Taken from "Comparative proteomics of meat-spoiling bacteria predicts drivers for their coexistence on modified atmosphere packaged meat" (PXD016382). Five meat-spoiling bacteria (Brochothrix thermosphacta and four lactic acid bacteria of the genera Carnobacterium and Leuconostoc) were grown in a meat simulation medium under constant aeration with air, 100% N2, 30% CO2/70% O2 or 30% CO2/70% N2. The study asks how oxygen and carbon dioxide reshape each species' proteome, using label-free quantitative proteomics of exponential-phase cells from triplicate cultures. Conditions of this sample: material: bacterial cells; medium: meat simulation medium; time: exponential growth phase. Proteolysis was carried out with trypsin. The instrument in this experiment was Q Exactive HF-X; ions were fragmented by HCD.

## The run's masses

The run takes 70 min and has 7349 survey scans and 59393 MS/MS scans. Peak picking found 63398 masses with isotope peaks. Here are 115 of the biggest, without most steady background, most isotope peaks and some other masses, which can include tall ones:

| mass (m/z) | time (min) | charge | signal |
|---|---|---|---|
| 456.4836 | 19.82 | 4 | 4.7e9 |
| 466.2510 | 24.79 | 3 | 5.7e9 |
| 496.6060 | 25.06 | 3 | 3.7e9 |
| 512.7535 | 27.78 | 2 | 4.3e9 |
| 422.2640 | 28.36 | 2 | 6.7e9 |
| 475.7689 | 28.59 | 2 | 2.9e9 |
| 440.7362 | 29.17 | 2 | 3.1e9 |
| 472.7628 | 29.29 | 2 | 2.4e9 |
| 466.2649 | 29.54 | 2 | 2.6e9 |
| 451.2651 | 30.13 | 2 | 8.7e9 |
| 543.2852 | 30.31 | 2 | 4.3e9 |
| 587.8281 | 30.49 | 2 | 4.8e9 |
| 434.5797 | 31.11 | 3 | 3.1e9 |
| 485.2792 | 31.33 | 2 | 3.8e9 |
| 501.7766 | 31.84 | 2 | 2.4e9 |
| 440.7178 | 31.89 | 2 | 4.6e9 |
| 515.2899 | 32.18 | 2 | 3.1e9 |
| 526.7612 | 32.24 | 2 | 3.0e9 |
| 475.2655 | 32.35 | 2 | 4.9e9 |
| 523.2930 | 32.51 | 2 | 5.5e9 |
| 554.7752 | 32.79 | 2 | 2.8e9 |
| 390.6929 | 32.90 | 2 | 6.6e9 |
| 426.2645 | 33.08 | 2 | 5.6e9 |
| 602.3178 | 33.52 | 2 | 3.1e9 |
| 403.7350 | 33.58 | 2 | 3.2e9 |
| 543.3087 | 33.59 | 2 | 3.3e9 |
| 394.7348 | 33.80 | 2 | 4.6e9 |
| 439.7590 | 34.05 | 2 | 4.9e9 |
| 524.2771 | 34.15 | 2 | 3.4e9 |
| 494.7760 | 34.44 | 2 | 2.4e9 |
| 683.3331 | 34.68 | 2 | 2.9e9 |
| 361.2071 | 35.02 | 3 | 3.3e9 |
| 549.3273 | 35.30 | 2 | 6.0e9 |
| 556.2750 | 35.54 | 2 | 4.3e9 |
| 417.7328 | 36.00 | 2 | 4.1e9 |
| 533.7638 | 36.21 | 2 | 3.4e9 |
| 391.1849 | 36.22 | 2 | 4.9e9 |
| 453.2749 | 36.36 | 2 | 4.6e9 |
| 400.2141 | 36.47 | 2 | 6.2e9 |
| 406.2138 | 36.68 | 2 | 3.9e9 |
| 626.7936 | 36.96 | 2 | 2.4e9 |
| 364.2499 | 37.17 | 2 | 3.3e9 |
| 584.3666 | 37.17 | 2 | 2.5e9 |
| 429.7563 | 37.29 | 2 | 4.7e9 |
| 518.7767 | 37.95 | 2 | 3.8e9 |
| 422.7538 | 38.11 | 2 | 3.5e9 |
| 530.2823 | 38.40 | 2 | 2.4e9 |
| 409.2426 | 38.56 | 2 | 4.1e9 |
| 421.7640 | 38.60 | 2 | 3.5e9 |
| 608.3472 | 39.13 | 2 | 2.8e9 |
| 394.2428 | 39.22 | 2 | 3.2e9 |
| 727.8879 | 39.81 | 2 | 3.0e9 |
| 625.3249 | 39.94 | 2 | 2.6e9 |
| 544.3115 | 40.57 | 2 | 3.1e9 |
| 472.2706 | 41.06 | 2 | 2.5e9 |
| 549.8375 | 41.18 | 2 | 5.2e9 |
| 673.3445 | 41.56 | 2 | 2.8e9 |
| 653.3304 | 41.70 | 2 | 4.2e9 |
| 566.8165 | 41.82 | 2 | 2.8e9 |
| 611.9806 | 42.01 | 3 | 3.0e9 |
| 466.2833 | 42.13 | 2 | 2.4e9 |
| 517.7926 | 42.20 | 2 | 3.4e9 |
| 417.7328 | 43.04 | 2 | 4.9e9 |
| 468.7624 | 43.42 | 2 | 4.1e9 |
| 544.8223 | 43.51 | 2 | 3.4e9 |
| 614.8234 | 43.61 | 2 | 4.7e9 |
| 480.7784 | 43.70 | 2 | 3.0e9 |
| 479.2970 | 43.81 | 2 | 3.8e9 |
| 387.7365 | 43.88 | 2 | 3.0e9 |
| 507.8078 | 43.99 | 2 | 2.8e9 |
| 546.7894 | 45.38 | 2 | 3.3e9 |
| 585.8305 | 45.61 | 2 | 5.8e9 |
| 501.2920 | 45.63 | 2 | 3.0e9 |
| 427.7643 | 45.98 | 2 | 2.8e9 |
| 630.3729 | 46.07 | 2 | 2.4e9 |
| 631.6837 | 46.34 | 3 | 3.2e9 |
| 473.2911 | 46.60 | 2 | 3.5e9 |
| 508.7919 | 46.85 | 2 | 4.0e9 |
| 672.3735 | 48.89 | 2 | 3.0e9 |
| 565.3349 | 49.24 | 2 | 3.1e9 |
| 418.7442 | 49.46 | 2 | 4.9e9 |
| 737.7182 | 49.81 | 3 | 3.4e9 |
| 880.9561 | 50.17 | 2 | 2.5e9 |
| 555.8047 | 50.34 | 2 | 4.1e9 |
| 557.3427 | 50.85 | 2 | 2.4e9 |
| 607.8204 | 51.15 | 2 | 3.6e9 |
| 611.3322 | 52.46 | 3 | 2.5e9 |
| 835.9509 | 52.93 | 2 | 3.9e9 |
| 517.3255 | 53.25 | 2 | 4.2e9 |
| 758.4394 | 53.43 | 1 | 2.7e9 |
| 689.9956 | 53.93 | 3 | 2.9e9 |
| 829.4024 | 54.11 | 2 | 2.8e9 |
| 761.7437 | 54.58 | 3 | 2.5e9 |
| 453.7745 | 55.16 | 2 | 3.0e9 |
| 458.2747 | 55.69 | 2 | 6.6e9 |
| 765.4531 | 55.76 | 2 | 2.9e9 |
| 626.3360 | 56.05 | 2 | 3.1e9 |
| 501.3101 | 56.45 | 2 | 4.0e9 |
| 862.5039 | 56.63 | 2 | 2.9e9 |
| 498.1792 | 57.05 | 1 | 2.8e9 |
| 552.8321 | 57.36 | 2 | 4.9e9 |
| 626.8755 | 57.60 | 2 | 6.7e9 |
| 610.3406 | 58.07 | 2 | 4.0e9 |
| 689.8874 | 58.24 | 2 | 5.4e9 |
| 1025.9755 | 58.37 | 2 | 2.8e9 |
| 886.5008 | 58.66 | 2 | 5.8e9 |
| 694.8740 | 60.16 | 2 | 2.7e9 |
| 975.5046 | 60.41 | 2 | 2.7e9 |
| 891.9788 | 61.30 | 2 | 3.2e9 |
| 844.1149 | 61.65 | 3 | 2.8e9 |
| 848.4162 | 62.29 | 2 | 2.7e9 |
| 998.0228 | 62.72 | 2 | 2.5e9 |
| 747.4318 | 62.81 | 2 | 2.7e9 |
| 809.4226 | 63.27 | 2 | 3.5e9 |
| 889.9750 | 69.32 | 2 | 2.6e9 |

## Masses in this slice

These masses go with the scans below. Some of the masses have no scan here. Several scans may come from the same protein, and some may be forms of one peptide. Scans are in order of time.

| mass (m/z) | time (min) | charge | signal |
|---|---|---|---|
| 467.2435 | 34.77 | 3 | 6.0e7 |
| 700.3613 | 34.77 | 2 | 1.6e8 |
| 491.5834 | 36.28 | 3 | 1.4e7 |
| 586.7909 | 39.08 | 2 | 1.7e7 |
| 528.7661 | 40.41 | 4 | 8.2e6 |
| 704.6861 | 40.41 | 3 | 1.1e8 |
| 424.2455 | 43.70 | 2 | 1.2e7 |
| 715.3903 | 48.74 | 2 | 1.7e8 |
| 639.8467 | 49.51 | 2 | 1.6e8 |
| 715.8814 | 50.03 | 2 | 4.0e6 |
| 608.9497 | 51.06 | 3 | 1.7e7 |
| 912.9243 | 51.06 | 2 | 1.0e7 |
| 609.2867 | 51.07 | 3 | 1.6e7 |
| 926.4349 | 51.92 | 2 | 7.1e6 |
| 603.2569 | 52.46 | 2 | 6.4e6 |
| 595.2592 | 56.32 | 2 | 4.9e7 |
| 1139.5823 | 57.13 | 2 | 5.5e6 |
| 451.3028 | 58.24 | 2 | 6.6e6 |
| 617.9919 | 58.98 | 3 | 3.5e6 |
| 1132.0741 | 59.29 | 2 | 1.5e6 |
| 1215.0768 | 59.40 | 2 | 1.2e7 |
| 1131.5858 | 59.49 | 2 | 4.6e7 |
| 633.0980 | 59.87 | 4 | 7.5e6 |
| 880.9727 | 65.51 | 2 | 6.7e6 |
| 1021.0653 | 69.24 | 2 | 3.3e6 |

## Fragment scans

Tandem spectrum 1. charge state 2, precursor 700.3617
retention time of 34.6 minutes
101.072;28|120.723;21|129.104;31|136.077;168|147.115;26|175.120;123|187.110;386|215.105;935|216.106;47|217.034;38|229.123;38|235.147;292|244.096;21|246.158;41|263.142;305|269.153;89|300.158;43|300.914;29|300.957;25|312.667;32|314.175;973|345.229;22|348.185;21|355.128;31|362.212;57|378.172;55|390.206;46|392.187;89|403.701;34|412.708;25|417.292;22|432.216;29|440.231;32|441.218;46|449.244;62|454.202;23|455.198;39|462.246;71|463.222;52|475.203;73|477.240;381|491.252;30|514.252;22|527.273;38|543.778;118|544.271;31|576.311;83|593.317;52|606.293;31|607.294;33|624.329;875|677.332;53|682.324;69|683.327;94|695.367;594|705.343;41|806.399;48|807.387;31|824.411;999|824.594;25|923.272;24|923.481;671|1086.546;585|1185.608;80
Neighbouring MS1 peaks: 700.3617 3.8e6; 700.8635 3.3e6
Assignments: 175.12 -> y1 +R | 246.16 -> y2 +A | 527.27 -> y5 +SGH | 624.33 -> y6 +P | 312.67 -> y6²⁺ | 695.37 -> y7 +A | 348.19 -> y7²⁺ | 824.41 -> y8 +E | 412.71 -> y8²⁺ | 923.48 -> y9 +V | 462.25 -> y9²⁺ | 1086.55 -> y10 +Y | 543.78 -> y10²⁺ | 1185.61 -> y11 +V | 593.32 -> y11²⁺ | 215.11 -> b2 +DV | 314.18 -> b3 +V | 477.24 -> b4 +Y | 576.31 -> b5 +V | 705.34 -> b6 +E | 607.29 -> y6-NH3 | 806.40 -> y8-H2O | 807.39 -> y8-NH3 | 403.70 -> y8-H2O²⁺ | 187.11 -> a2 | 449.24 -> a4 | 229.12 -> int VE | 235.15 -> int VY-CO | 263.14 -> int VY | 300.16 -> int VEA | 362.21 -> int VVY | 392.19 -> int YVE | 463.22 -> int YVEA | 491.25 -> int VYVE | 136.08 -> imm. Y | 216.11 -> b2 M+1
Match: DVVYVEAPSGHAR, 99%

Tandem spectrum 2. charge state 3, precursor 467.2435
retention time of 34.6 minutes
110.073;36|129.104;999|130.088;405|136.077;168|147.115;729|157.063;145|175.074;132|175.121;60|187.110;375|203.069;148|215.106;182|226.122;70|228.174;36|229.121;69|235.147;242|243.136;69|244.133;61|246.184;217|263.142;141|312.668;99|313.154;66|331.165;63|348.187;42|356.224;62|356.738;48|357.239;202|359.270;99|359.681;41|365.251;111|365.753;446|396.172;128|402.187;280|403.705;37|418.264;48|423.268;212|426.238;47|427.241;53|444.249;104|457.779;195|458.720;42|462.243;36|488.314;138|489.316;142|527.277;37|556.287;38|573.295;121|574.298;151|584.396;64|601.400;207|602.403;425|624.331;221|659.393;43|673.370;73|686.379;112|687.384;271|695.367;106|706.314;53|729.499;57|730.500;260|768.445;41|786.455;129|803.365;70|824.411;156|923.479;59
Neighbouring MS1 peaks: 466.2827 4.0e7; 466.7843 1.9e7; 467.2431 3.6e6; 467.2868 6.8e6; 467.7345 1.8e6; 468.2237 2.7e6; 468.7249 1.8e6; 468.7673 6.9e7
The same neutral mass as scan 1, at another charge and at about the same time. Recurring here: that scan's y5, y6, y6²⁺, y7, y7²⁺, y8, y9 and y9²⁺.
Assignments: 175.12 -> y1 +R | 527.28 -> y5 | 624.33 -> y6 +P | 312.67 -> y6²⁺ | 695.37 -> y7 +A | 348.19 -> y7²⁺ | 824.41 -> y8 +E | 923.48 -> y9 +V | 462.24 -> y9²⁺ | 215.11 -> b2 +DV | 403.71 -> y8-H2O²⁺ | 187.11 -> a2 | 110.07 -> imm. H | 136.08 -> imm. Y
Match: DVVYVEAPSGHAR, 99%

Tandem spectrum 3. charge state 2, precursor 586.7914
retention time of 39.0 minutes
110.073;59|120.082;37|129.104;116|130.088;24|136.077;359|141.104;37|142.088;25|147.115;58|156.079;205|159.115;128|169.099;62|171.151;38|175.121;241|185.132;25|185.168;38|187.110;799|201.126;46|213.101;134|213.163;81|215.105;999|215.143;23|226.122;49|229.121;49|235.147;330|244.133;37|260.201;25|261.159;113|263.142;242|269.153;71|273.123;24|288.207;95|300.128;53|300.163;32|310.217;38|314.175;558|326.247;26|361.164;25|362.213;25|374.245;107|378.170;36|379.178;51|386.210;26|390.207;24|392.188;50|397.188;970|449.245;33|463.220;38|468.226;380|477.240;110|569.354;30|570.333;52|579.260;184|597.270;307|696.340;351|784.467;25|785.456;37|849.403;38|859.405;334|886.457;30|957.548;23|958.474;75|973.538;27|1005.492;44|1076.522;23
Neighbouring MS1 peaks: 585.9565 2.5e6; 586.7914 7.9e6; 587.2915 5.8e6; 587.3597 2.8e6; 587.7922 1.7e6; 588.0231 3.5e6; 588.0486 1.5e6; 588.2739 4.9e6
Compared with scan 2, the neutral mass is about 227.14 Da lighter. Shared peaks include scan 2's b2. Shifted by that mass: scan 2's y6 to 397.19 (y4 here), y7 to 468.23 (y5 here), y8 to 597.27 (y6 here), y9 to 696.34 (y7 here).
Assignments: 156.08 -> y1 +H | 213.10 -> y2 +G | 397.19 -> y4 +PS | 468.23 -> y5 +A | 597.27 -> y6 +E | 696.34 -> y7 +V | 859.41 -> y8 +Y | 958.47 -> y9 +V | 215.11 -> b2 +DV | 314.18 -> b3 +V | 477.24 -> b4 +Y | 379.18 -> y4-H2O | 579.26 -> y6-H2O | 187.11 -> a2 | 449.25 -> a4 | 141.10 -> int AP-CO | 169.10 -> int AP | 201.13 -> int VE-CO | 229.12 -> int VE | 235.15 -> int VY-CO | 263.14 -> int VY | 362.21 -> int VVY | 392.19 -> int YVE | 110.07 -> imm. H | 136.08 -> imm. Y
Match: DVVYVEAPSGH, 99%

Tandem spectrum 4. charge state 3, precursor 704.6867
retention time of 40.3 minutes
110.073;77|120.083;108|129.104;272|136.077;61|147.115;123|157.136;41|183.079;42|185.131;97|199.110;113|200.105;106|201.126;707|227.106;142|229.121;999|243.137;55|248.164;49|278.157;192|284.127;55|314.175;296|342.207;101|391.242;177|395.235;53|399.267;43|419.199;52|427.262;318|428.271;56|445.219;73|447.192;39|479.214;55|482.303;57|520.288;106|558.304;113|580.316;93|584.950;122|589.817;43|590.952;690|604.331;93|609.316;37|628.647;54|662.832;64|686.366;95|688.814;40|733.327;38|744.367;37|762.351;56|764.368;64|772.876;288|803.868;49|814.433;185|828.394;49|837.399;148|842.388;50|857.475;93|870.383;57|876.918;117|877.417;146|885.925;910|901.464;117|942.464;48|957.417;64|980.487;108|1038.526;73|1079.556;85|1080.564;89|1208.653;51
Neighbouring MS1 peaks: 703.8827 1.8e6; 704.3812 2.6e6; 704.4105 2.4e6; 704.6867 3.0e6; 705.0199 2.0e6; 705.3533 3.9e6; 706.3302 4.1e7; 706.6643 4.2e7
Assignments: 147.12 -> y1 +K | 248.16 -> y2 +T | 395.24 -> y3 +F | 580.32 -> y5 +GQ | 814.43 -> y7 +PH | 901.46 -> y8 +S | 1038.53 -> y9 +H | 662.83 -> y12²⁺ +TNA | 744.37 -> y13²⁺ +Y | 772.88 -> y14²⁺ +G | 837.40 -> y15²⁺ +E | 885.93 -> y16²⁺ +P | 590.95 -> y16³⁺ | 942.46 -> y17²⁺ +L | 628.65 -> y17³⁺ | 229.12 -> b2 +DL | 342.21 -> b3 +L | 129.10 -> y1-H2O | 764.37 -> y14-NH3²⁺ | 828.39 -> y15-H2O²⁺ | 876.92 -> y16-H2O²⁺ | 877.42 -> y16-NH3²⁺ | 201.13 -> a2 | 199.11 -> int PE-CO | 227.11 -> int PE | 284.13 -> int PEG | 447.19 -> int PEGY | 110.07 -> imm. H | 120.08 -> imm. F | 136.08 -> imm. Y
Match: DLLPEGYTNAHSPHGQFTK, 99%

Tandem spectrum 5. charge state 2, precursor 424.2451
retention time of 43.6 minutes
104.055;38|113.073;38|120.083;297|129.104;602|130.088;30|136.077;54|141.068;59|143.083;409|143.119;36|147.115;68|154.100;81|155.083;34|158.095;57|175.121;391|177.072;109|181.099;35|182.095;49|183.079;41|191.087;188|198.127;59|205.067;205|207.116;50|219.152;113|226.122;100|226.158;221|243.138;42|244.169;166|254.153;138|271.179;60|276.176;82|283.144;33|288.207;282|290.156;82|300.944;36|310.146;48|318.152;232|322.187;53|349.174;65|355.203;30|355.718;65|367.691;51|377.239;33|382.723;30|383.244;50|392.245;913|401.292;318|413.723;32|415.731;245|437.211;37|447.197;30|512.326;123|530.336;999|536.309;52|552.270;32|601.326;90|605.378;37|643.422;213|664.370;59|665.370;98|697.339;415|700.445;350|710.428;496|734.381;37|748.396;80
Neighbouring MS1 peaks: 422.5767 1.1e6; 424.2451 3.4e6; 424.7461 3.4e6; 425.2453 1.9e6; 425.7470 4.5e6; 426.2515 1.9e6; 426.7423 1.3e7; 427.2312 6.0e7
Assignments: 175.12 -> y1 +R | 288.21 -> y2 +L | 401.29 -> y3 +I | 530.34 -> y4 +E | 643.42 -> y5 +I | 700.45 -> y6 +G | 205.07 -> b2 +M[Oxidation]G | 318.15 -> b3 +I | 447.20 -> b4 +E | 158.10 -> y1-NH3 | 271.18 -> y2-NH3 | 512.33 -> y4-H2O | 141.07 -> b2-CH4SO | 254.15 -> b3-CH4SO | 177.07 -> a2 | 290.16 -> a3 | 392.25 -> prec-CH4SO²⁺ | 415.73 -> prec-NH3²⁺ | 104.06 -> imm. M
Match: M[Oxidation]GIEILR, 99%

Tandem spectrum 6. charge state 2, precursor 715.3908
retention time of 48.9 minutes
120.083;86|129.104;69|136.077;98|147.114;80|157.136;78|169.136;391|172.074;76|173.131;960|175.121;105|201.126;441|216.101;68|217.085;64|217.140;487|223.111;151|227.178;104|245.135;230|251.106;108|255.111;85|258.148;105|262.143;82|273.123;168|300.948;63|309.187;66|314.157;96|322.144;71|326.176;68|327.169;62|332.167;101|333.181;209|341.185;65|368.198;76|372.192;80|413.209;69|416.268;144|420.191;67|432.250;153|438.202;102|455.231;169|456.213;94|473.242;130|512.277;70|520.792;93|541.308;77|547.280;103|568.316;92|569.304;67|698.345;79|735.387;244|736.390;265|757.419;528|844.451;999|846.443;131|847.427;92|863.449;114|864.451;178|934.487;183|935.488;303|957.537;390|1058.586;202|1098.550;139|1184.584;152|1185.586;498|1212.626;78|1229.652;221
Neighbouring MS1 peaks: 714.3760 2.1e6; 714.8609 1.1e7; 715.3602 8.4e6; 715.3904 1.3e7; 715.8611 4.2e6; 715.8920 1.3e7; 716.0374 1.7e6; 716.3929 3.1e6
Assignments: 147.11 -> y1 +K | 262.14 -> y2 +D | 333.18 -> y3 +A | 432.25 -> y4 +V | 547.28 -> y5 +D | 757.42 -> y7 +PL | 844.45 -> y8 +S | 957.54 -> y9 +I | 1058.59 -> y10 +T | 1229.65 -> y12 +GN | 201.13 -> b2 +SL | 258.15 -> b3 +G | 372.19 -> b4 +N | 473.24 -> b5 +T | 129.10 -> y1-H2O | 520.79 -> y10-H2O²⁺ | 1212.63 -> y12-NH3 | 455.23 -> b5-H2O | 456.21 -> b5-NH3 | 568.32 -> b6-H2O | 569.30 -> b6-NH3 | 173.13 -> a2 | 172.07 -> int GN | 216.10 -> int NT | 255.11 -> int GNT-H2O | 273.12 -> int GNT | 326.18 -> int PLD | 413.21 -> int SPLD
Match: SLGNTISPLDVADK, 99%
Probable co-eluting peptide: IMSYAQGFDQLR (2+, m/z 714.86): 175.12 -> y1 | 245.14 -> b2 | 332.17 -> b3 | 416.27 -> y3 | 735.39 -> y6 | 863.45 -> y7 | 934.49 -> y8 | 1184.58 -> y10

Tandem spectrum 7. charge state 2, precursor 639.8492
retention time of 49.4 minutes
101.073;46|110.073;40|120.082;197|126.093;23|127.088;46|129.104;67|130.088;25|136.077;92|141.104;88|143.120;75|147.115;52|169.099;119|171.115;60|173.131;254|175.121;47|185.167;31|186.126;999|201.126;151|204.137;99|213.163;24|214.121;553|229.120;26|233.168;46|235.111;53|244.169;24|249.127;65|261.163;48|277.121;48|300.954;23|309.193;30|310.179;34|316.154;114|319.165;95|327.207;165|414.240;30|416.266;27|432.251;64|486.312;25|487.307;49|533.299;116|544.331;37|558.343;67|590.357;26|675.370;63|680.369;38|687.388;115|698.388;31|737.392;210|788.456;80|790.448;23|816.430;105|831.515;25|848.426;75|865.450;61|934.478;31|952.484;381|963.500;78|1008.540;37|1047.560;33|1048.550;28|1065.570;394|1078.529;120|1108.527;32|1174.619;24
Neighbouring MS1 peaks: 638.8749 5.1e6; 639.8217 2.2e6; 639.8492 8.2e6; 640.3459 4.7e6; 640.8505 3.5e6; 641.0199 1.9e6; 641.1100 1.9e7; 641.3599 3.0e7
Assignments: 147.12 -> y1 +K | 204.14 -> y2 +G | 319.17 -> y3 +D | 432.25 -> y4 +L | 533.30 -> y5 +T | 680.37 -> y6 +F | 737.39 -> y7 +G | 865.45 -> y8 +Q | 952.48 -> y9 +S | 1065.57 -> y10 +L | 214.12 -> b2 +NV | 327.21 -> b3 +L | 414.24 -> b4 +S | 129.10 -> y1-H2O | 130.09 -> y1-NH3 | 848.43 -> y8-NH3 | 934.48 -> y9-H2O | 1047.56 -> y10-H2O | 1048.55 -> y10-NH3 | 309.19 -> b3-H2O | 310.18 -> b3-NH3 | 186.13 -> a2 | 173.13 -> int LS-CO | 185.17 -> int VL-CO | 201.13 -> int LS | 213.16 -> int VL | 229.12 -> int LD | 249.13 -> int FT | 101.07 -> imm. Q | 120.08 -> imm. F
Match: NVLSQGFTLDGK, 99%

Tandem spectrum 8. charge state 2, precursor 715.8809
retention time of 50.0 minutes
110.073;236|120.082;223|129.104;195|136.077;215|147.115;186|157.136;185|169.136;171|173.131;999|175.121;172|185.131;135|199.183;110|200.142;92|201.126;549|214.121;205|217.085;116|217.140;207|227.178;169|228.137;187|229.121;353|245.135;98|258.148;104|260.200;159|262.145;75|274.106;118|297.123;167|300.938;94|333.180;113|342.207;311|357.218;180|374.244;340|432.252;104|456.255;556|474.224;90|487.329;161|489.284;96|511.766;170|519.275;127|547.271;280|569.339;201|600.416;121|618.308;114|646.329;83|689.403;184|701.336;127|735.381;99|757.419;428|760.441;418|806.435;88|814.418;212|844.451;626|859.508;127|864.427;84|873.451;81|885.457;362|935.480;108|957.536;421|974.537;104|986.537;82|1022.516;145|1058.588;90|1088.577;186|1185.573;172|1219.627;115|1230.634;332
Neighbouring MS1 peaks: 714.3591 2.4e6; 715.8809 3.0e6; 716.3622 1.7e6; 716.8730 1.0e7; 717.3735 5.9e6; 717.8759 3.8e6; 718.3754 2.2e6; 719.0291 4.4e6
Compared with scan 6, the neutral mass is about 0.98 Da heavier. Recurring here: that scan's y1, y2, y3, y4, y7, y8, y9 and y10. Moved by the same mass: scan 6's b5 to 474.22, y12 to 1230.63.
Assignments: 147.12 -> y1 +K | 262.15 -> y2 +D | 333.18 -> y3 +A | 432.25 -> y4 +V | 757.42 -> y7 +PLD | 844.45 -> y8 +S | 957.54 -> y9 +I | 1058.59 -> y10 +T | 1230.63 -> y12 +GN[Deamidated] | 201.13 -> b2 +SL | 258.15 -> b3 +G | 474.22 -> b5 +N[Deamidated]T | 129.10 -> y1-H2O | 173.13 -> a2 | 274.11 -> int GN[Deamidated]T
Match: SLGN[Deamidated]TISPLDVADK, 99%

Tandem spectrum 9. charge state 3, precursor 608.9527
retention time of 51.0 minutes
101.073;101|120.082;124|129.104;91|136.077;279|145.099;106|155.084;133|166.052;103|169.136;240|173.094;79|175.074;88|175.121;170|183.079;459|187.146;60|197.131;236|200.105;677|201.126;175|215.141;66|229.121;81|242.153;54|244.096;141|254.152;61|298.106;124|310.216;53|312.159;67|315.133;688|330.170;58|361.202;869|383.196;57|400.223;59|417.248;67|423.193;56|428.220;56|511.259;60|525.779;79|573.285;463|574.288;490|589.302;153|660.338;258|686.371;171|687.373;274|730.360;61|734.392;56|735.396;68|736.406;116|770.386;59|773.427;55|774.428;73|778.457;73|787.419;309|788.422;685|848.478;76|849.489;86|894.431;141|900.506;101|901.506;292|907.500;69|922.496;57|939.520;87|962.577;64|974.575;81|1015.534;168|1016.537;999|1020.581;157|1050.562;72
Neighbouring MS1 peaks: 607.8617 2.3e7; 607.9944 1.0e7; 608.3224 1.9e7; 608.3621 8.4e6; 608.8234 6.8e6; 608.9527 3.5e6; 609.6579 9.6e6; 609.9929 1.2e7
Assignments: 175.12 -> y1 +R | 939.52 -> y7 | 730.36 -> y11²⁺ | 774.43 -> y6-H2O | 922.50 -> y7-NH3 | 525.78 -> y8-NH3²⁺ | 175.07 -> a2 | 120.08 -> imm. F | 136.08 -> imm. Y
Match: DSYDNYQFNDIFKR, 60%

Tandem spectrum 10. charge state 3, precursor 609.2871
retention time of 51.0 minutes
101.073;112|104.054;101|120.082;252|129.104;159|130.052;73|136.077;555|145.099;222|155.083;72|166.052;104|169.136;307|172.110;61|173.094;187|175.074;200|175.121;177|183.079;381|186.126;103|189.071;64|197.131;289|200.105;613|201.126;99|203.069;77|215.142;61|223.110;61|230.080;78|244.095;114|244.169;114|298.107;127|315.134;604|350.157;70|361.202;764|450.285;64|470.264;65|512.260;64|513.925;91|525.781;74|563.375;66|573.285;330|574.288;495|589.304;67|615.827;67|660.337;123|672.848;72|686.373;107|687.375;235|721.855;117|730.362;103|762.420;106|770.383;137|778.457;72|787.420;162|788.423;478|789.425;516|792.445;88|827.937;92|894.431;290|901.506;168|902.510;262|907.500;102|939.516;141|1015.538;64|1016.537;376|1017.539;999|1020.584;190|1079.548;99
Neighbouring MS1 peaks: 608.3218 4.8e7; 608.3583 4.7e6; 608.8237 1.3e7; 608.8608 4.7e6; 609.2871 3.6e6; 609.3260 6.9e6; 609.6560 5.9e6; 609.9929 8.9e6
Assignments: 175.12 -> y1 +R | 450.29 -> y3 +FK | 563.38 -> y4 +I | 792.45 -> y6 +ND | 939.52 -> y7 +F | 470.26 -> y7²⁺ | 615.83 -> y9²⁺ +YQ | 672.85 -> y10²⁺ +N | 730.36 -> y11²⁺ +D | 203.07 -> b2 +DS | 525.78 -> y8-NH3²⁺ | 721.86 -> y11-NH3²⁺ | 175.07 -> a2 | 101.07 -> imm. Q | 120.08 -> imm. F | 136.08 -> imm. Y
Match: DSYDNYQFNDIFKR with an M+1 precursor, 98%

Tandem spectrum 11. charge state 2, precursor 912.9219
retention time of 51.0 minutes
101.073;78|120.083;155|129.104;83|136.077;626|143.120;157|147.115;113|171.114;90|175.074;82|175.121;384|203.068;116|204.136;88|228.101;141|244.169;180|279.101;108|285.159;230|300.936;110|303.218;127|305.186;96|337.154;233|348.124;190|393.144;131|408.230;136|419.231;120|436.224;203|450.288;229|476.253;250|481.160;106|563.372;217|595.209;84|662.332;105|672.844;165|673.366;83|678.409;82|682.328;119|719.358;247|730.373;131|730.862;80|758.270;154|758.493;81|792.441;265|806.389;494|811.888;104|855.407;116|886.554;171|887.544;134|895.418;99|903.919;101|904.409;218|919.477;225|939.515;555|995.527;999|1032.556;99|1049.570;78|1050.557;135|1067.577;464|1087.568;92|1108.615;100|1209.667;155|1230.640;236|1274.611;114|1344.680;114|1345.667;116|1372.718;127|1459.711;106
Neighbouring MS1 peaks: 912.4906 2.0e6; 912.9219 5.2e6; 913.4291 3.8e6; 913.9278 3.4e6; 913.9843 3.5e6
Assignments: 175.12 -> y1 +R | 303.22 -> y2 +K | 450.29 -> y3 +F | 563.37 -> y4 +I | 678.41 -> y5 +D | 792.44 -> y6 +N | 939.52 -> y7 +F | 1067.58 -> y8 +Q | 1230.64 -> y9 +Y | 1344.68 -> y10 +N | 672.84 -> y10²⁺ | 1459.71 -> y11 +D | 811.89 -> y12²⁺ +Y | 855.41 -> y13²⁺ +S | 203.07 -> b2 +DS | 481.16 -> b4 +YD | 595.21 -> b5 +N | 758.27 -> b6 +Y | 1049.57 -> y8-H2O | 1050.56 -> y8-NH3 | 348.12 -> b3-H2O | 175.07 -> a2 | 903.92 -> prec-H2O²⁺ | 904.41 -> prec-NH3²⁺ | 279.10 -> int YD | 393.14 -> int YDN | 101.07 -> imm. Q | 120.08 -> imm. F | 136.08 -> imm. Y
Match: DSYDNYQFNDIFKR, 99%

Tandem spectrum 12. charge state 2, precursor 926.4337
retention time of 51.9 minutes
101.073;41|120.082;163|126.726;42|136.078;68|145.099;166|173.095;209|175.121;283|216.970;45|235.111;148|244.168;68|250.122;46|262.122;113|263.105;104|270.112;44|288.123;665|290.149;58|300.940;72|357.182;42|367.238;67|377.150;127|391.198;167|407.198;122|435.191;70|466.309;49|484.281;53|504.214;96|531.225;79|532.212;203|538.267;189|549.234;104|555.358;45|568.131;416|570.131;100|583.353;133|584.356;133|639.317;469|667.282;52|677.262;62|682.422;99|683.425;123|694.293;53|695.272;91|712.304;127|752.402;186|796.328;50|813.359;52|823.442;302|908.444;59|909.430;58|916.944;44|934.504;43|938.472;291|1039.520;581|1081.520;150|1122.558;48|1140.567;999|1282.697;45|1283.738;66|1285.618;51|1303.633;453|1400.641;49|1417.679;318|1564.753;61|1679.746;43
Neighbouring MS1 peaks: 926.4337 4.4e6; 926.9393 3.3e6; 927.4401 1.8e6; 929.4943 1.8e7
Assignments: 175.12 -> y1 +R | 290.15 -> y2 +D | 391.20 -> y3 +T | 538.27 -> y4 +F | 639.32 -> y5 +T | 752.40 -> y6 +I | 823.44 -> y7 +A | 938.47 -> y8 +D | 1039.52 -> y9 +T | 1140.57 -> y10 +T | 1303.63 -> y11 +Y | 1417.68 -> y12 +N | 1564.75 -> y13 +F | 173.10 -> b2 +TA | 288.12 -> b3 +D | 435.19 -> b4 +F | 549.23 -> b5 +N | 712.30 -> b6 +Y | 813.36 -> b7 +T | 1122.56 -> y10-H2O | 1285.62 -> y11-H2O | 1400.64 -> y12-NH3 | 270.11 -> b3-H2O | 531.23 -> b5-H2O | 532.21 -> b5-NH3 | 694.29 -> b6-H2O | 695.27 -> b6-NH3 | 796.33 -> b7-NH3 | 145.10 -> a2 | 407.20 -> a4 | 235.11 -> int DF-CO | 262.12 -> int FN | 263.11 -> int DF | 377.15 -> int DFN | 120.08 -> imm. F | 136.08 -> imm. Y
Match: TADFNYTTDAITFTDR, 99%

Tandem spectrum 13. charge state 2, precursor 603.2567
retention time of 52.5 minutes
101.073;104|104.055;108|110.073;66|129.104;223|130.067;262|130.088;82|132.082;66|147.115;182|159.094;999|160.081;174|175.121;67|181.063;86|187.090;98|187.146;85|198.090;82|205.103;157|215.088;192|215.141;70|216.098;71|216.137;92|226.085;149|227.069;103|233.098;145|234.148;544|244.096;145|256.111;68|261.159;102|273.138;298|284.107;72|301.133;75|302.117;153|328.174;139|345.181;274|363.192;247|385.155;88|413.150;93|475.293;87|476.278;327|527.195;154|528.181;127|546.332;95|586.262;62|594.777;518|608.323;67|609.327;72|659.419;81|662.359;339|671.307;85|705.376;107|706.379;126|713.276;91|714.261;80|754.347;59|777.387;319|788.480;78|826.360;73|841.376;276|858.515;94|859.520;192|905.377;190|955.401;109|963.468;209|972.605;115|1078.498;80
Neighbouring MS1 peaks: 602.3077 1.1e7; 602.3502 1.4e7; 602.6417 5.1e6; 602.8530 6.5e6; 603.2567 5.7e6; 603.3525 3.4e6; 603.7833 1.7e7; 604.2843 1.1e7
Assignments: 175.12 -> y1 +R | 671.31 -> y5 | 905.38 -> y7 +SM[Oxidation] | 301.13 -> b2 +NW | 284.11 -> b2-NH3 | 273.14 -> a2 | 104.06 -> imm. M | 159.09 -> imm. W
Match: NWSM[Oxidation]FMSMR, 80%

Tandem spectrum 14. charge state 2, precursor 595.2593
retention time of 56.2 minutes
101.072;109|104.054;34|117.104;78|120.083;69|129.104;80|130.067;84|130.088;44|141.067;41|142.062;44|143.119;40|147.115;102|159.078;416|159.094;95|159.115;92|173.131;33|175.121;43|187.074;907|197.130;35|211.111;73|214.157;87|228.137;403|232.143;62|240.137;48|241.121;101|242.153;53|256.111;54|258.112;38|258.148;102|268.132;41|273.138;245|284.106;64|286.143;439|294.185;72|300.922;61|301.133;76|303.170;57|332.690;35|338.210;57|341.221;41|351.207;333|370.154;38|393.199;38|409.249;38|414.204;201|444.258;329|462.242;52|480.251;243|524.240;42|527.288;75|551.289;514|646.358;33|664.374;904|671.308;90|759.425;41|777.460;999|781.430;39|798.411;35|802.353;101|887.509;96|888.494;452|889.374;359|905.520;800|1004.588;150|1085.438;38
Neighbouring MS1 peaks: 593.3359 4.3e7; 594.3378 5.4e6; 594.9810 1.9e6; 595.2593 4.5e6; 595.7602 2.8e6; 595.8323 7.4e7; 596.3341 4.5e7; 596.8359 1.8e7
Assignments: 175.12 -> y1 +R | 393.20 -> y3 +SM | 524.24 -> y4 +M | 671.31 -> y5 +F | 802.35 -> y6 +M | 889.37 -> y7 +S | 301.13 -> b2 +NW | 284.11 -> b2-NH3 | 370.15 -> b3-H2O | 273.14 -> a2 | 104.05 -> imm. M | 120.08 -> imm. F | 159.09 -> imm. W
Match: NWSMFMSMR, 90%
Probable co-eluting peptide: DAVQILAEGFK (2+, m/z 595.83): 147.12 -> y1 | 187.07 -> b2 | 286.14 -> b3 | 294.19 -> y2 | 351.21 -> y3 | 414.20 -> b4 | 480.25 -> y4 | 527.29 -> b5 | 551.29 -> y5 | 664.37 -> y6 | 777.46 -> y7 | 905.52 -> y8 | 1004.59 -> y9

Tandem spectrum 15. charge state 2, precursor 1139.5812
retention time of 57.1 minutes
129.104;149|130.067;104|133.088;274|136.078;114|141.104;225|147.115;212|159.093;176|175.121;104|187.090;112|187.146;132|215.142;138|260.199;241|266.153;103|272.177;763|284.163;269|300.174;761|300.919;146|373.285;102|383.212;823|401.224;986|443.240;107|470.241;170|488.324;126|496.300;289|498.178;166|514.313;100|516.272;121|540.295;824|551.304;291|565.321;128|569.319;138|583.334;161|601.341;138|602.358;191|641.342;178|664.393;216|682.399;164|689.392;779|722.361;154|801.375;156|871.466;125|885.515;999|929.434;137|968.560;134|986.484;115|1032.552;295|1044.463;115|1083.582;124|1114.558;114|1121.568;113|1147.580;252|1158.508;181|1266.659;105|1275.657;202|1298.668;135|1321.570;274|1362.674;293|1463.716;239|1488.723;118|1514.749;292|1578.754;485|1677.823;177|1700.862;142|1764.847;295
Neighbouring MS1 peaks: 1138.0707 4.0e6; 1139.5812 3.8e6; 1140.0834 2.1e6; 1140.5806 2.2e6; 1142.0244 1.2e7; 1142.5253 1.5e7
Assignments: 147.12 -> y1 +K | 260.20 -> y2 +L | 373.29 -> y3 +I | 602.36 -> y5 +ND | 689.39 -> y6 +S | 885.52 -> y8 +PV | 1032.55 -> y9 +M[Oxidation] | 1147.58 -> y10 +D | 1362.67 -> y12 +SQ | 1463.72 -> y13 +T | 1578.75 -> y14 +D | 1677.82 -> y15 +V | 1764.85 -> y16 +S | 300.17 -> b2 +LW | 401.22 -> b3 +T | 514.31 -> b4 +I | 601.34 -> b5 +S | 129.10 -> y1-H2O | 1083.58 -> y10-CH4SO | 1298.67 -> y12-CH4SO | 1514.75 -> y14-CH4SO | 1700.86 -> y16-CH4SO | 383.21 -> b3-H2O | 496.30 -> b4-H2O | 583.33 -> b5-H2O | 682.40 -> b6-H2O | 1114.56 -> b10-NH3 | 272.18 -> a2 | 187.15 -> int TI-CO | 215.14 -> int TI | 266.15 -> int PVS-H2O | 284.16 -> int PVS | 159.09 -> imm. W
Match: LWTISVDTSQDM[Oxidation]PVSNDILK, 99%

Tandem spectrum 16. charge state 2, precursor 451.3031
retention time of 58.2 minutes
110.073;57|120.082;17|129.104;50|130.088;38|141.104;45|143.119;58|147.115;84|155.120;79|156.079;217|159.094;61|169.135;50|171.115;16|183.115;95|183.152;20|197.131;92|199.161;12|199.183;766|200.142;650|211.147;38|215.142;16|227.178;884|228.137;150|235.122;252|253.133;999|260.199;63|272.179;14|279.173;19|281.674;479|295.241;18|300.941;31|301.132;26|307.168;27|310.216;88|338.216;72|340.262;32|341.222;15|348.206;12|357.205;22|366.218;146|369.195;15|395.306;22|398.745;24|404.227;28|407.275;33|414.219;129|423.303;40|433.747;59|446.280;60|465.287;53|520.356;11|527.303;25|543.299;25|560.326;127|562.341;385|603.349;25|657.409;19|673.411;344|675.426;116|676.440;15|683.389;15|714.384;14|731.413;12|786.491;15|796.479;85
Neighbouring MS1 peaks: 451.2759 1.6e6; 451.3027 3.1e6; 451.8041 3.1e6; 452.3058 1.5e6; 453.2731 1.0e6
Assignments: 156.08 -> y1 +H | 253.13 -> y2 +P | 366.22 -> y3 +L | 465.29 -> y4 +V | 562.34 -> y5 +P | 281.67 -> y5²⁺ | 675.43 -> y6 +L | 338.22 -> y6²⁺ | 227.18 -> b2 +LL | 340.26 -> b3 +L | 235.12 -> y2-H2O | 348.21 -> y3-H2O | 199.18 -> a2 | 169.14 -> int PV-CO | 183.15 -> int LP-CO | 197.13 -> int PV | 211.15 -> int LP | 310.22 -> int LPV | 423.30 -> int LLPV | 110.07 -> imm. H
Match: LLLPVLPH, 99%

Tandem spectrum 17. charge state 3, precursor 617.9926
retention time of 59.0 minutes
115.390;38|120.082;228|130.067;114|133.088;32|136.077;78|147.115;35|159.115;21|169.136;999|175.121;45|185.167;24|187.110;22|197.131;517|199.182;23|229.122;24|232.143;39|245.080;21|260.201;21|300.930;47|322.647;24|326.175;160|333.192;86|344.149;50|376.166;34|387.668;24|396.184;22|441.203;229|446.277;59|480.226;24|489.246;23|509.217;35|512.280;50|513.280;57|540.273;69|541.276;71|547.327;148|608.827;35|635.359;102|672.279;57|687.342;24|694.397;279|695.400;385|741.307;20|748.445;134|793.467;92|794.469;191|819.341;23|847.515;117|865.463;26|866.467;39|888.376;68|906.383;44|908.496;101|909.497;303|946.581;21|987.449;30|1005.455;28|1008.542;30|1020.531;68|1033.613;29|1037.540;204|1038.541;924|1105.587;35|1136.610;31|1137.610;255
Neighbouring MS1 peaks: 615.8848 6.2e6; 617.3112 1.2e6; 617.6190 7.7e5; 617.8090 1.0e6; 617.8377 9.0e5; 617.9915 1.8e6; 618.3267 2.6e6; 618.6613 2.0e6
Assignments: 147.12 -> y1 +K | 260.20 -> y2 +I | 635.36 -> y5 +NNF | 748.45 -> y6 +L | 847.52 -> y7 +V | 946.58 -> y8 +V | 1033.61 -> y9 +S | 509.22 -> b5 | 672.28 -> b6 +Y | 906.38 -> b8 +FS | 1005.46 -> b9 +V | 888.38 -> b8-H2O | 987.45 -> b9-H2O | 120.08 -> imm. F | 136.08 -> imm. Y
Match: AGHDQYFSVVLNNFIK, 90%

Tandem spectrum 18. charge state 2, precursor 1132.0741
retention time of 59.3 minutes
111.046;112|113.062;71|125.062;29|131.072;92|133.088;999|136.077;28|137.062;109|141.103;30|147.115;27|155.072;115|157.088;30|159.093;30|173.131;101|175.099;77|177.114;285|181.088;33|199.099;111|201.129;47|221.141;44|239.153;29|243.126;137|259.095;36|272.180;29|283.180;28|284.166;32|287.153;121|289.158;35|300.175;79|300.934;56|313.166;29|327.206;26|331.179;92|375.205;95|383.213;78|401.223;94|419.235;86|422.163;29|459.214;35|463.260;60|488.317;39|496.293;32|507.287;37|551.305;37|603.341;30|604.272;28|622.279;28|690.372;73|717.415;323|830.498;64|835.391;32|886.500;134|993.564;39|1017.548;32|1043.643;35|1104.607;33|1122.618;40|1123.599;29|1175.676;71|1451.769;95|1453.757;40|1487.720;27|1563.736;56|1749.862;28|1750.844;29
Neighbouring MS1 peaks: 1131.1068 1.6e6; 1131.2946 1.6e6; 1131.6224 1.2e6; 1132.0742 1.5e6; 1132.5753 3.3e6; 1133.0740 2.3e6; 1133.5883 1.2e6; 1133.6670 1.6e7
Compared with scan 15, the neutral mass is about 15.01 Da lighter. Shared peaks include scan 15's b2, b3 and y1. Shifted by that mass: that scan's y9 to 1017.55, y14 to 1563.74, y16 to 1749.86.
Assignments: 147.12 -> y1 +K | 488.32 -> y4 +DIL | 603.34 -> y5 +N[Deamidated] | 690.37 -> y6 +S | 886.50 -> y8 +PV | 1017.55 -> y9 +M | 1563.74 -> y14 | 1749.86 -> y16 +SV | 300.18 -> b2 +LW | 401.22 -> b3 +T | 383.21 -> b3-H2O | 496.29 -> b4-H2O | 272.18 -> a2 | 159.09 -> imm. W
Match: LWTISVDTSQDMPVSN[Deamidated]DILK, 90%

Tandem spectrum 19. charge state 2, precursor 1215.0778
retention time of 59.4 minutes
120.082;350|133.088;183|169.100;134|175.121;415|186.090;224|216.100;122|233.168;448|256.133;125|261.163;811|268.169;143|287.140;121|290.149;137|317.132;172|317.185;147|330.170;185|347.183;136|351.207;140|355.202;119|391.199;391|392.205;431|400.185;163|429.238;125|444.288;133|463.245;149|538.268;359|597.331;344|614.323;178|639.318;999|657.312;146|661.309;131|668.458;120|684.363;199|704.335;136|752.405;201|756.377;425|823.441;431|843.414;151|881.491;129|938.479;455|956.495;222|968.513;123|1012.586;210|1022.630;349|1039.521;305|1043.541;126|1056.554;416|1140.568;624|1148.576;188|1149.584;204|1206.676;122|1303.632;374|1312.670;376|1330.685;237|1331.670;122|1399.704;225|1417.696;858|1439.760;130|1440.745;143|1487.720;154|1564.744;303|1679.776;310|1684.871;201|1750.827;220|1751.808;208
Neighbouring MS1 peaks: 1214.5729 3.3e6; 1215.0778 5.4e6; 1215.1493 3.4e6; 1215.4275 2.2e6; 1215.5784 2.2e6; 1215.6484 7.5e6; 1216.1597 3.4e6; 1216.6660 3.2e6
Assignments: 175.12 -> y1 +R | 290.15 -> y2 +D | 391.20 -> y3 +T | 538.27 -> y4 +F | 639.32 -> y5 +T | 752.41 -> y6 +I | 823.44 -> y7 +A | 1039.52 -> y9 +TD | 1140.57 -> y10 +T | 1303.63 -> y11 +Y | 1564.74 -> y13 +FN | 1679.78 -> y14 +D | 1750.83 -> y15 +A | 261.16 -> b2 +FL | 392.21 -> b3 +M | 463.25 -> b4 +A | 661.31 -> b6-NH3 | 233.17 -> a2 | 186.09 -> int AN | 216.10 -> int NT | 287.14 -> int ANT | 317.13 -> int MAN | 120.08 -> imm. F
Match: FLMANTADFNYTTDAITFTDR with an M+1 precursor, 98%

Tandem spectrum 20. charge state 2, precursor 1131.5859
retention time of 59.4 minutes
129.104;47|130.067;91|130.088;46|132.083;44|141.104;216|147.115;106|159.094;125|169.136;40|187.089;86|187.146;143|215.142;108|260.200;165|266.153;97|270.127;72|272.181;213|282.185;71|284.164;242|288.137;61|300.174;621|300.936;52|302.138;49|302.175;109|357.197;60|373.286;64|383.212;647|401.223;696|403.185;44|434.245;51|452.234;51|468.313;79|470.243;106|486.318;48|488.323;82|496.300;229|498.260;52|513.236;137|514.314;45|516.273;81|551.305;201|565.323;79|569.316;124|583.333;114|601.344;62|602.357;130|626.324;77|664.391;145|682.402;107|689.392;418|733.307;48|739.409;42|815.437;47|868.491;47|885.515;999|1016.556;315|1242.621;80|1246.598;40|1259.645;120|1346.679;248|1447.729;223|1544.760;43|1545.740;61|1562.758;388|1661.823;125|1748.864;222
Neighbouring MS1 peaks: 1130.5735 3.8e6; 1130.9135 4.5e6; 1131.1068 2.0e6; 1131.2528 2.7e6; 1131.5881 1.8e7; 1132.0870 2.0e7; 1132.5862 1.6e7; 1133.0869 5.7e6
Compared with scan 18, this peptide measures about 0.98 Da lighter. The peaks in common include that scan's b2, b3 and y1. Moved by the same mass: that scan's y5 to 602.36, y6 to 689.39, y8 to 885.52, y9 to 1016.56, y14 to 1562.76.
Assignments: 147.12 -> y1 +K | 260.20 -> y2 +L | 373.29 -> y3 +I | 602.36 -> y5 +ND | 689.39 -> y6 +S | 885.52 -> y8 +PV | 1016.56 -> y9 +M | 1259.65 -> y11 +QD | 1346.68 -> y12 +S | 1447.73 -> y13 +T | 1562.76 -> y14 +D | 1661.82 -> y15 +V | 1748.86 -> y16 +S | 300.17 -> b2 +LW | 401.22 -> b3 +T | 514.31 -> b4 +I | 601.34 -> b5 +S | 815.44 -> b7 +VD | 129.10 -> y1-H2O | 130.09 -> y1-NH3 | 868.49 -> y8-NH3 | 1242.62 -> y11-NH3 | 1545.74 -> y14-NH3 | 383.21 -> b3-H2O | 496.30 -> b4-H2O | 583.33 -> b5-H2O | 682.40 -> b6-H2O | 272.18 -> a2 | 187.15 -> int TI-CO | 215.14 -> int TI | 266.15 -> int PVS-H2O | 270.13 -> int WT-H2O | 284.16 -> int PVS | 288.14 -> int WT | 302.14 -> int SVD | 302.18 -> int TIS | 403.19 -> int SVDT | 513.24 -> int PVSND | 626.32 -> int PVSNDI | 159.09 -> imm. W
Match: LWTISVDTSQDMPVSNDILK, 99%

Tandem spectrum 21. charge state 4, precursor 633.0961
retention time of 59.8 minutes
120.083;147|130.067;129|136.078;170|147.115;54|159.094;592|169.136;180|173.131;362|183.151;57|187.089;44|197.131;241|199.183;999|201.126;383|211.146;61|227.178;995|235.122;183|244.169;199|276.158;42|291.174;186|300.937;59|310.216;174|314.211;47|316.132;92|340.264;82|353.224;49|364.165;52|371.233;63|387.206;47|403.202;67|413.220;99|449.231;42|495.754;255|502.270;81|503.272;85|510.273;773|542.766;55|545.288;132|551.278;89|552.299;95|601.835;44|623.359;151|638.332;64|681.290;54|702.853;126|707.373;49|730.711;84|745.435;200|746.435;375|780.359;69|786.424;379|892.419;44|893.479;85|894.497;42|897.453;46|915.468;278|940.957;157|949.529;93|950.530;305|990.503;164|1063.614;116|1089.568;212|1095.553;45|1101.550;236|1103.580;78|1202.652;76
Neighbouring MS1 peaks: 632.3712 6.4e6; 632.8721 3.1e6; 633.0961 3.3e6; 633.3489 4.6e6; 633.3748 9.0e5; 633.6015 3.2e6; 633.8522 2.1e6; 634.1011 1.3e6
Relative to scan 16, this peptide measures about 1627.76 Da heavier. The peaks in common include that scan's b2 and b3. Shifted by that mass, divided by the ion's charge: that scan's y5²⁺ to 1095.55 (y18²⁺ here).
Assignments: 147.12 -> y1 +K | 276.16 -> y2 +E | 413.22 -> y3 +H | 510.27 -> y4 +P | 623.36 -> y5 +L | 786.42 -> y6 +Y | 915.47 -> y7 +E | 1101.55 -> y8 +W | 551.28 -> y8²⁺ | 940.96 -> y15²⁺ | 1095.55 -> y18²⁺ +PVL | 730.71 -> y18³⁺ | 227.18 -> b2 +LL | 340.26 -> b3 +L | 897.45 -> y7-H2O | 449.23 -> y7-H2O²⁺ | 542.77 -> y8-NH3²⁺ | 199.18 -> a2 | 169.14 -> int PV-CO | 183.15 -> int LP-CO | 197.13 -> int PV | 211.15 -> int LP | 235.12 -> int PH | 310.22 -> int LPV | 316.13 -> int WE | 364.17 -> int PHE | 681.29 -> int PHTSEE | 136.08 -> imm. Y | 159.09 -> imm. W
Match: LLLPVLPHTSEEVWEYLPHEK, 99%

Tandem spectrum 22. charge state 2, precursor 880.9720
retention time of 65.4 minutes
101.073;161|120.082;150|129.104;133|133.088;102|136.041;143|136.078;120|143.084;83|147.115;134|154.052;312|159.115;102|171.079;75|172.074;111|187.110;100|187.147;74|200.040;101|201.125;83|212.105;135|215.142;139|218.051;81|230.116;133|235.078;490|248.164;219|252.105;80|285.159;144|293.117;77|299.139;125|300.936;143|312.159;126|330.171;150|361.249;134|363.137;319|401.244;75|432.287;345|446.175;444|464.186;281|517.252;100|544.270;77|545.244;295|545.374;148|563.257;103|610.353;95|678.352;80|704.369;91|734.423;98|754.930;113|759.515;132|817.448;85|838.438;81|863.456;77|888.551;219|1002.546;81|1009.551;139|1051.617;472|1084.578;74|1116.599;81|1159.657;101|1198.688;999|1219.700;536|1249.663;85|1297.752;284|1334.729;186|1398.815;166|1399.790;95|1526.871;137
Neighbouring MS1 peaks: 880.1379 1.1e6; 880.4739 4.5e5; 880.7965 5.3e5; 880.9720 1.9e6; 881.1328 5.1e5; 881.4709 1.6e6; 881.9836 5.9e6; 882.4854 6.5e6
Assignments: 147.12 -> y1 +K | 248.16 -> y2 +T | 361.25 -> y3 +L | 432.29 -> y4 +A | 545.37 -> y5 +I | 759.52 -> y7 +TL | 888.55 -> y8 +E | 1051.62 -> y9 +Y | 1198.69 -> y10 +F | 1297.75 -> y11 +V | 1398.82 -> y12 +T | 1526.87 -> y13 +Q | 235.08 -> b2 +SM[Oxidation] | 363.14 -> b3 +Q | 464.19 -> b4 +T | 563.26 -> b5 +V | 129.10 -> y1-H2O | 754.93 -> y13-H2O²⁺ | 171.08 -> b2-CH4SO | 299.14 -> b3-CH4SO | 446.18 -> b4-H2O | 545.24 -> b5-H2O | 187.15 -> int TL-CO | 201.13 -> int TV | 212.11 -> int QT-H2O | 215.14 -> int TL | 230.12 -> int QT | 293.12 -> int YE | 101.07 -> imm. Q | 120.08 -> imm. F | 136.08 -> imm. Y
Match: SM[Oxidation]QTVFYETLIALTK, 99%

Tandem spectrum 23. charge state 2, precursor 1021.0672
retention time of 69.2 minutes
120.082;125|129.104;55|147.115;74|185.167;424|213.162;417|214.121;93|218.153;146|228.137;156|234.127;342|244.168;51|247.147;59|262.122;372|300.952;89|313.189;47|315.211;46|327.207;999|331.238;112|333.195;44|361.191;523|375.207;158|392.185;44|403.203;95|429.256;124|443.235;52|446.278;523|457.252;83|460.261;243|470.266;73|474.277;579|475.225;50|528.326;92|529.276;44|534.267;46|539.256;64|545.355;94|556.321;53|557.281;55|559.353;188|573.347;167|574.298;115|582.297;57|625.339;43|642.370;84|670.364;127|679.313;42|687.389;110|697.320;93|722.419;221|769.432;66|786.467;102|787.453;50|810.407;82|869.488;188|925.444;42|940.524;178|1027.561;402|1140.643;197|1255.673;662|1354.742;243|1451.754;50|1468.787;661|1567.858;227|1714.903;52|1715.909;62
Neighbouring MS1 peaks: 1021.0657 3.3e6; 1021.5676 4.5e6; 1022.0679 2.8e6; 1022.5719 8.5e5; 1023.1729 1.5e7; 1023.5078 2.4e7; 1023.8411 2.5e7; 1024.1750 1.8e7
Assignments: 147.12 -> y1 +K | 218.15 -> y2 +A | 331.24 -> y3 +I | 559.35 -> y5 +LD | 722.42 -> y6 +Y | 869.49 -> y7 +F | 940.52 -> y8 +A | 1027.56 -> y9 +S | 1140.64 -> y10 +L | 1255.67 -> y11 +D | 1354.74 -> y12 +V | 1468.79 -> y13 +N | 1567.86 -> y14 +V | 213.16 -> b2 +VI | 327.21 -> b3 +N | 474.28 -> b4 +F | 573.35 -> b5 +V | 687.39 -> b6 +N | 786.47 -> b7 +V | 129.10 -> y1-H2O | 1451.75 -> y13-NH3 | 457.25 -> b4-NH3 | 556.32 -> b5-NH3 | 670.36 -> b6-NH3 | 769.43 -> b7-NH3 | 185.17 -> a2 | 545.36 -> a5 | 214.12 -> int VN | 228.14 -> int IN | 234.13 -> int NF-CO | 247.15 -> int FV | 262.12 -> int NF | 313.19 -> int VNV | 361.19 -> int NFV | 375.21 -> int INF | 392.19 -> int YLD | 460.26 -> int FVNV | 539.26 -> int FYLD | 120.08 -> imm. F
Match: VINFVNVDLSAFYLDIAK, 99%

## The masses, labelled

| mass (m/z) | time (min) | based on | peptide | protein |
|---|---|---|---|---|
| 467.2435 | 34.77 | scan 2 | DVVYVEAPSGHAR | ileS |
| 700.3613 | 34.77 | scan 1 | DVVYVEAPSGHAR | ileS |
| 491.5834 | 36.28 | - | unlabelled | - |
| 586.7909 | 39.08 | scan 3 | DVVYVEAPSGH | ileS |
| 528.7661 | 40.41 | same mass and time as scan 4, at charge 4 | DLLPEGYTNAHSPHGQFTK | ileS |
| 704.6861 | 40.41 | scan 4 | DLLPEGYTNAHSPHGQFTK | ileS |
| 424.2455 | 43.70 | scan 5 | M[Oxidation]GIEILR | ileS |
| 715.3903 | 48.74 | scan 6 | SLGNTISPLDVADK | ileS |
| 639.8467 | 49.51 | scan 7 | NVLSQGFTLDGK | ileS |
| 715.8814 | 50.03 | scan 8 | SLGN[Deamidated]TISPLDVADK | ileS |
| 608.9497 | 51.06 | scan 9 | DSYDNYQFNDIFKR (uncertain) | ileS, if the peptide is right |
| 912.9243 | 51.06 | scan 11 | DSYDNYQFNDIFKR | ileS |
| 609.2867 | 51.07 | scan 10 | DSYDNYQFNDIFKR with an M+1 precursor | ileS |
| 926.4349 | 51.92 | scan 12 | TADFNYTTDAITFTDR | ileS |
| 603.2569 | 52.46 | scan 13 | NWSM[Oxidation]FMSMR (uncertain) | ileS, if the peptide is right |
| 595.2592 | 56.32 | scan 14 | NWSMFMSMR | ileS |
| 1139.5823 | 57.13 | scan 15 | LWTISVDTSQDM[Oxidation]PVSNDILK | ileS |
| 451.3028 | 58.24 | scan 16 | LLLPVLPH | ileS |
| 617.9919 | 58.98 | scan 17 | AGHDQYFSVVLNNFIK | ileS |
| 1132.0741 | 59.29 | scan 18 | LWTISVDTSQDMPVSN[Deamidated]DILK | ileS |
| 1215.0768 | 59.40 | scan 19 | FLMANTADFNYTTDAITFTDR with an M+1 precursor | ileS |
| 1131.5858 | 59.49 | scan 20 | LWTISVDTSQDMPVSNDILK | ileS |
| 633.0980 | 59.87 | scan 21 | LLLPVLPHTSEEVWEYLPHEK | ileS |
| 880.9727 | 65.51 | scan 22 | SM[Oxidation]QTVFYETLIALTK | ileS |
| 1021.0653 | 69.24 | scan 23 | VINFVNVDLSAFYLDIAK | ileS |

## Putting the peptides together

- Scans 1, 2, 3, 4, 5, 6, 7, 8, 10, 11, 12, 14, 15, 16, 17, 18, 19, 20, 21, 22 and 23: 16 peptides of Isoleucine--tRNA ligase (ileS, A0ABP2B3B0). These scans cover residues 504-522, 583-594, 601-641, 656-692, 696-740, 742-777 and 801-809 of its 930 residues. Scans 9 and 13 may belong here too.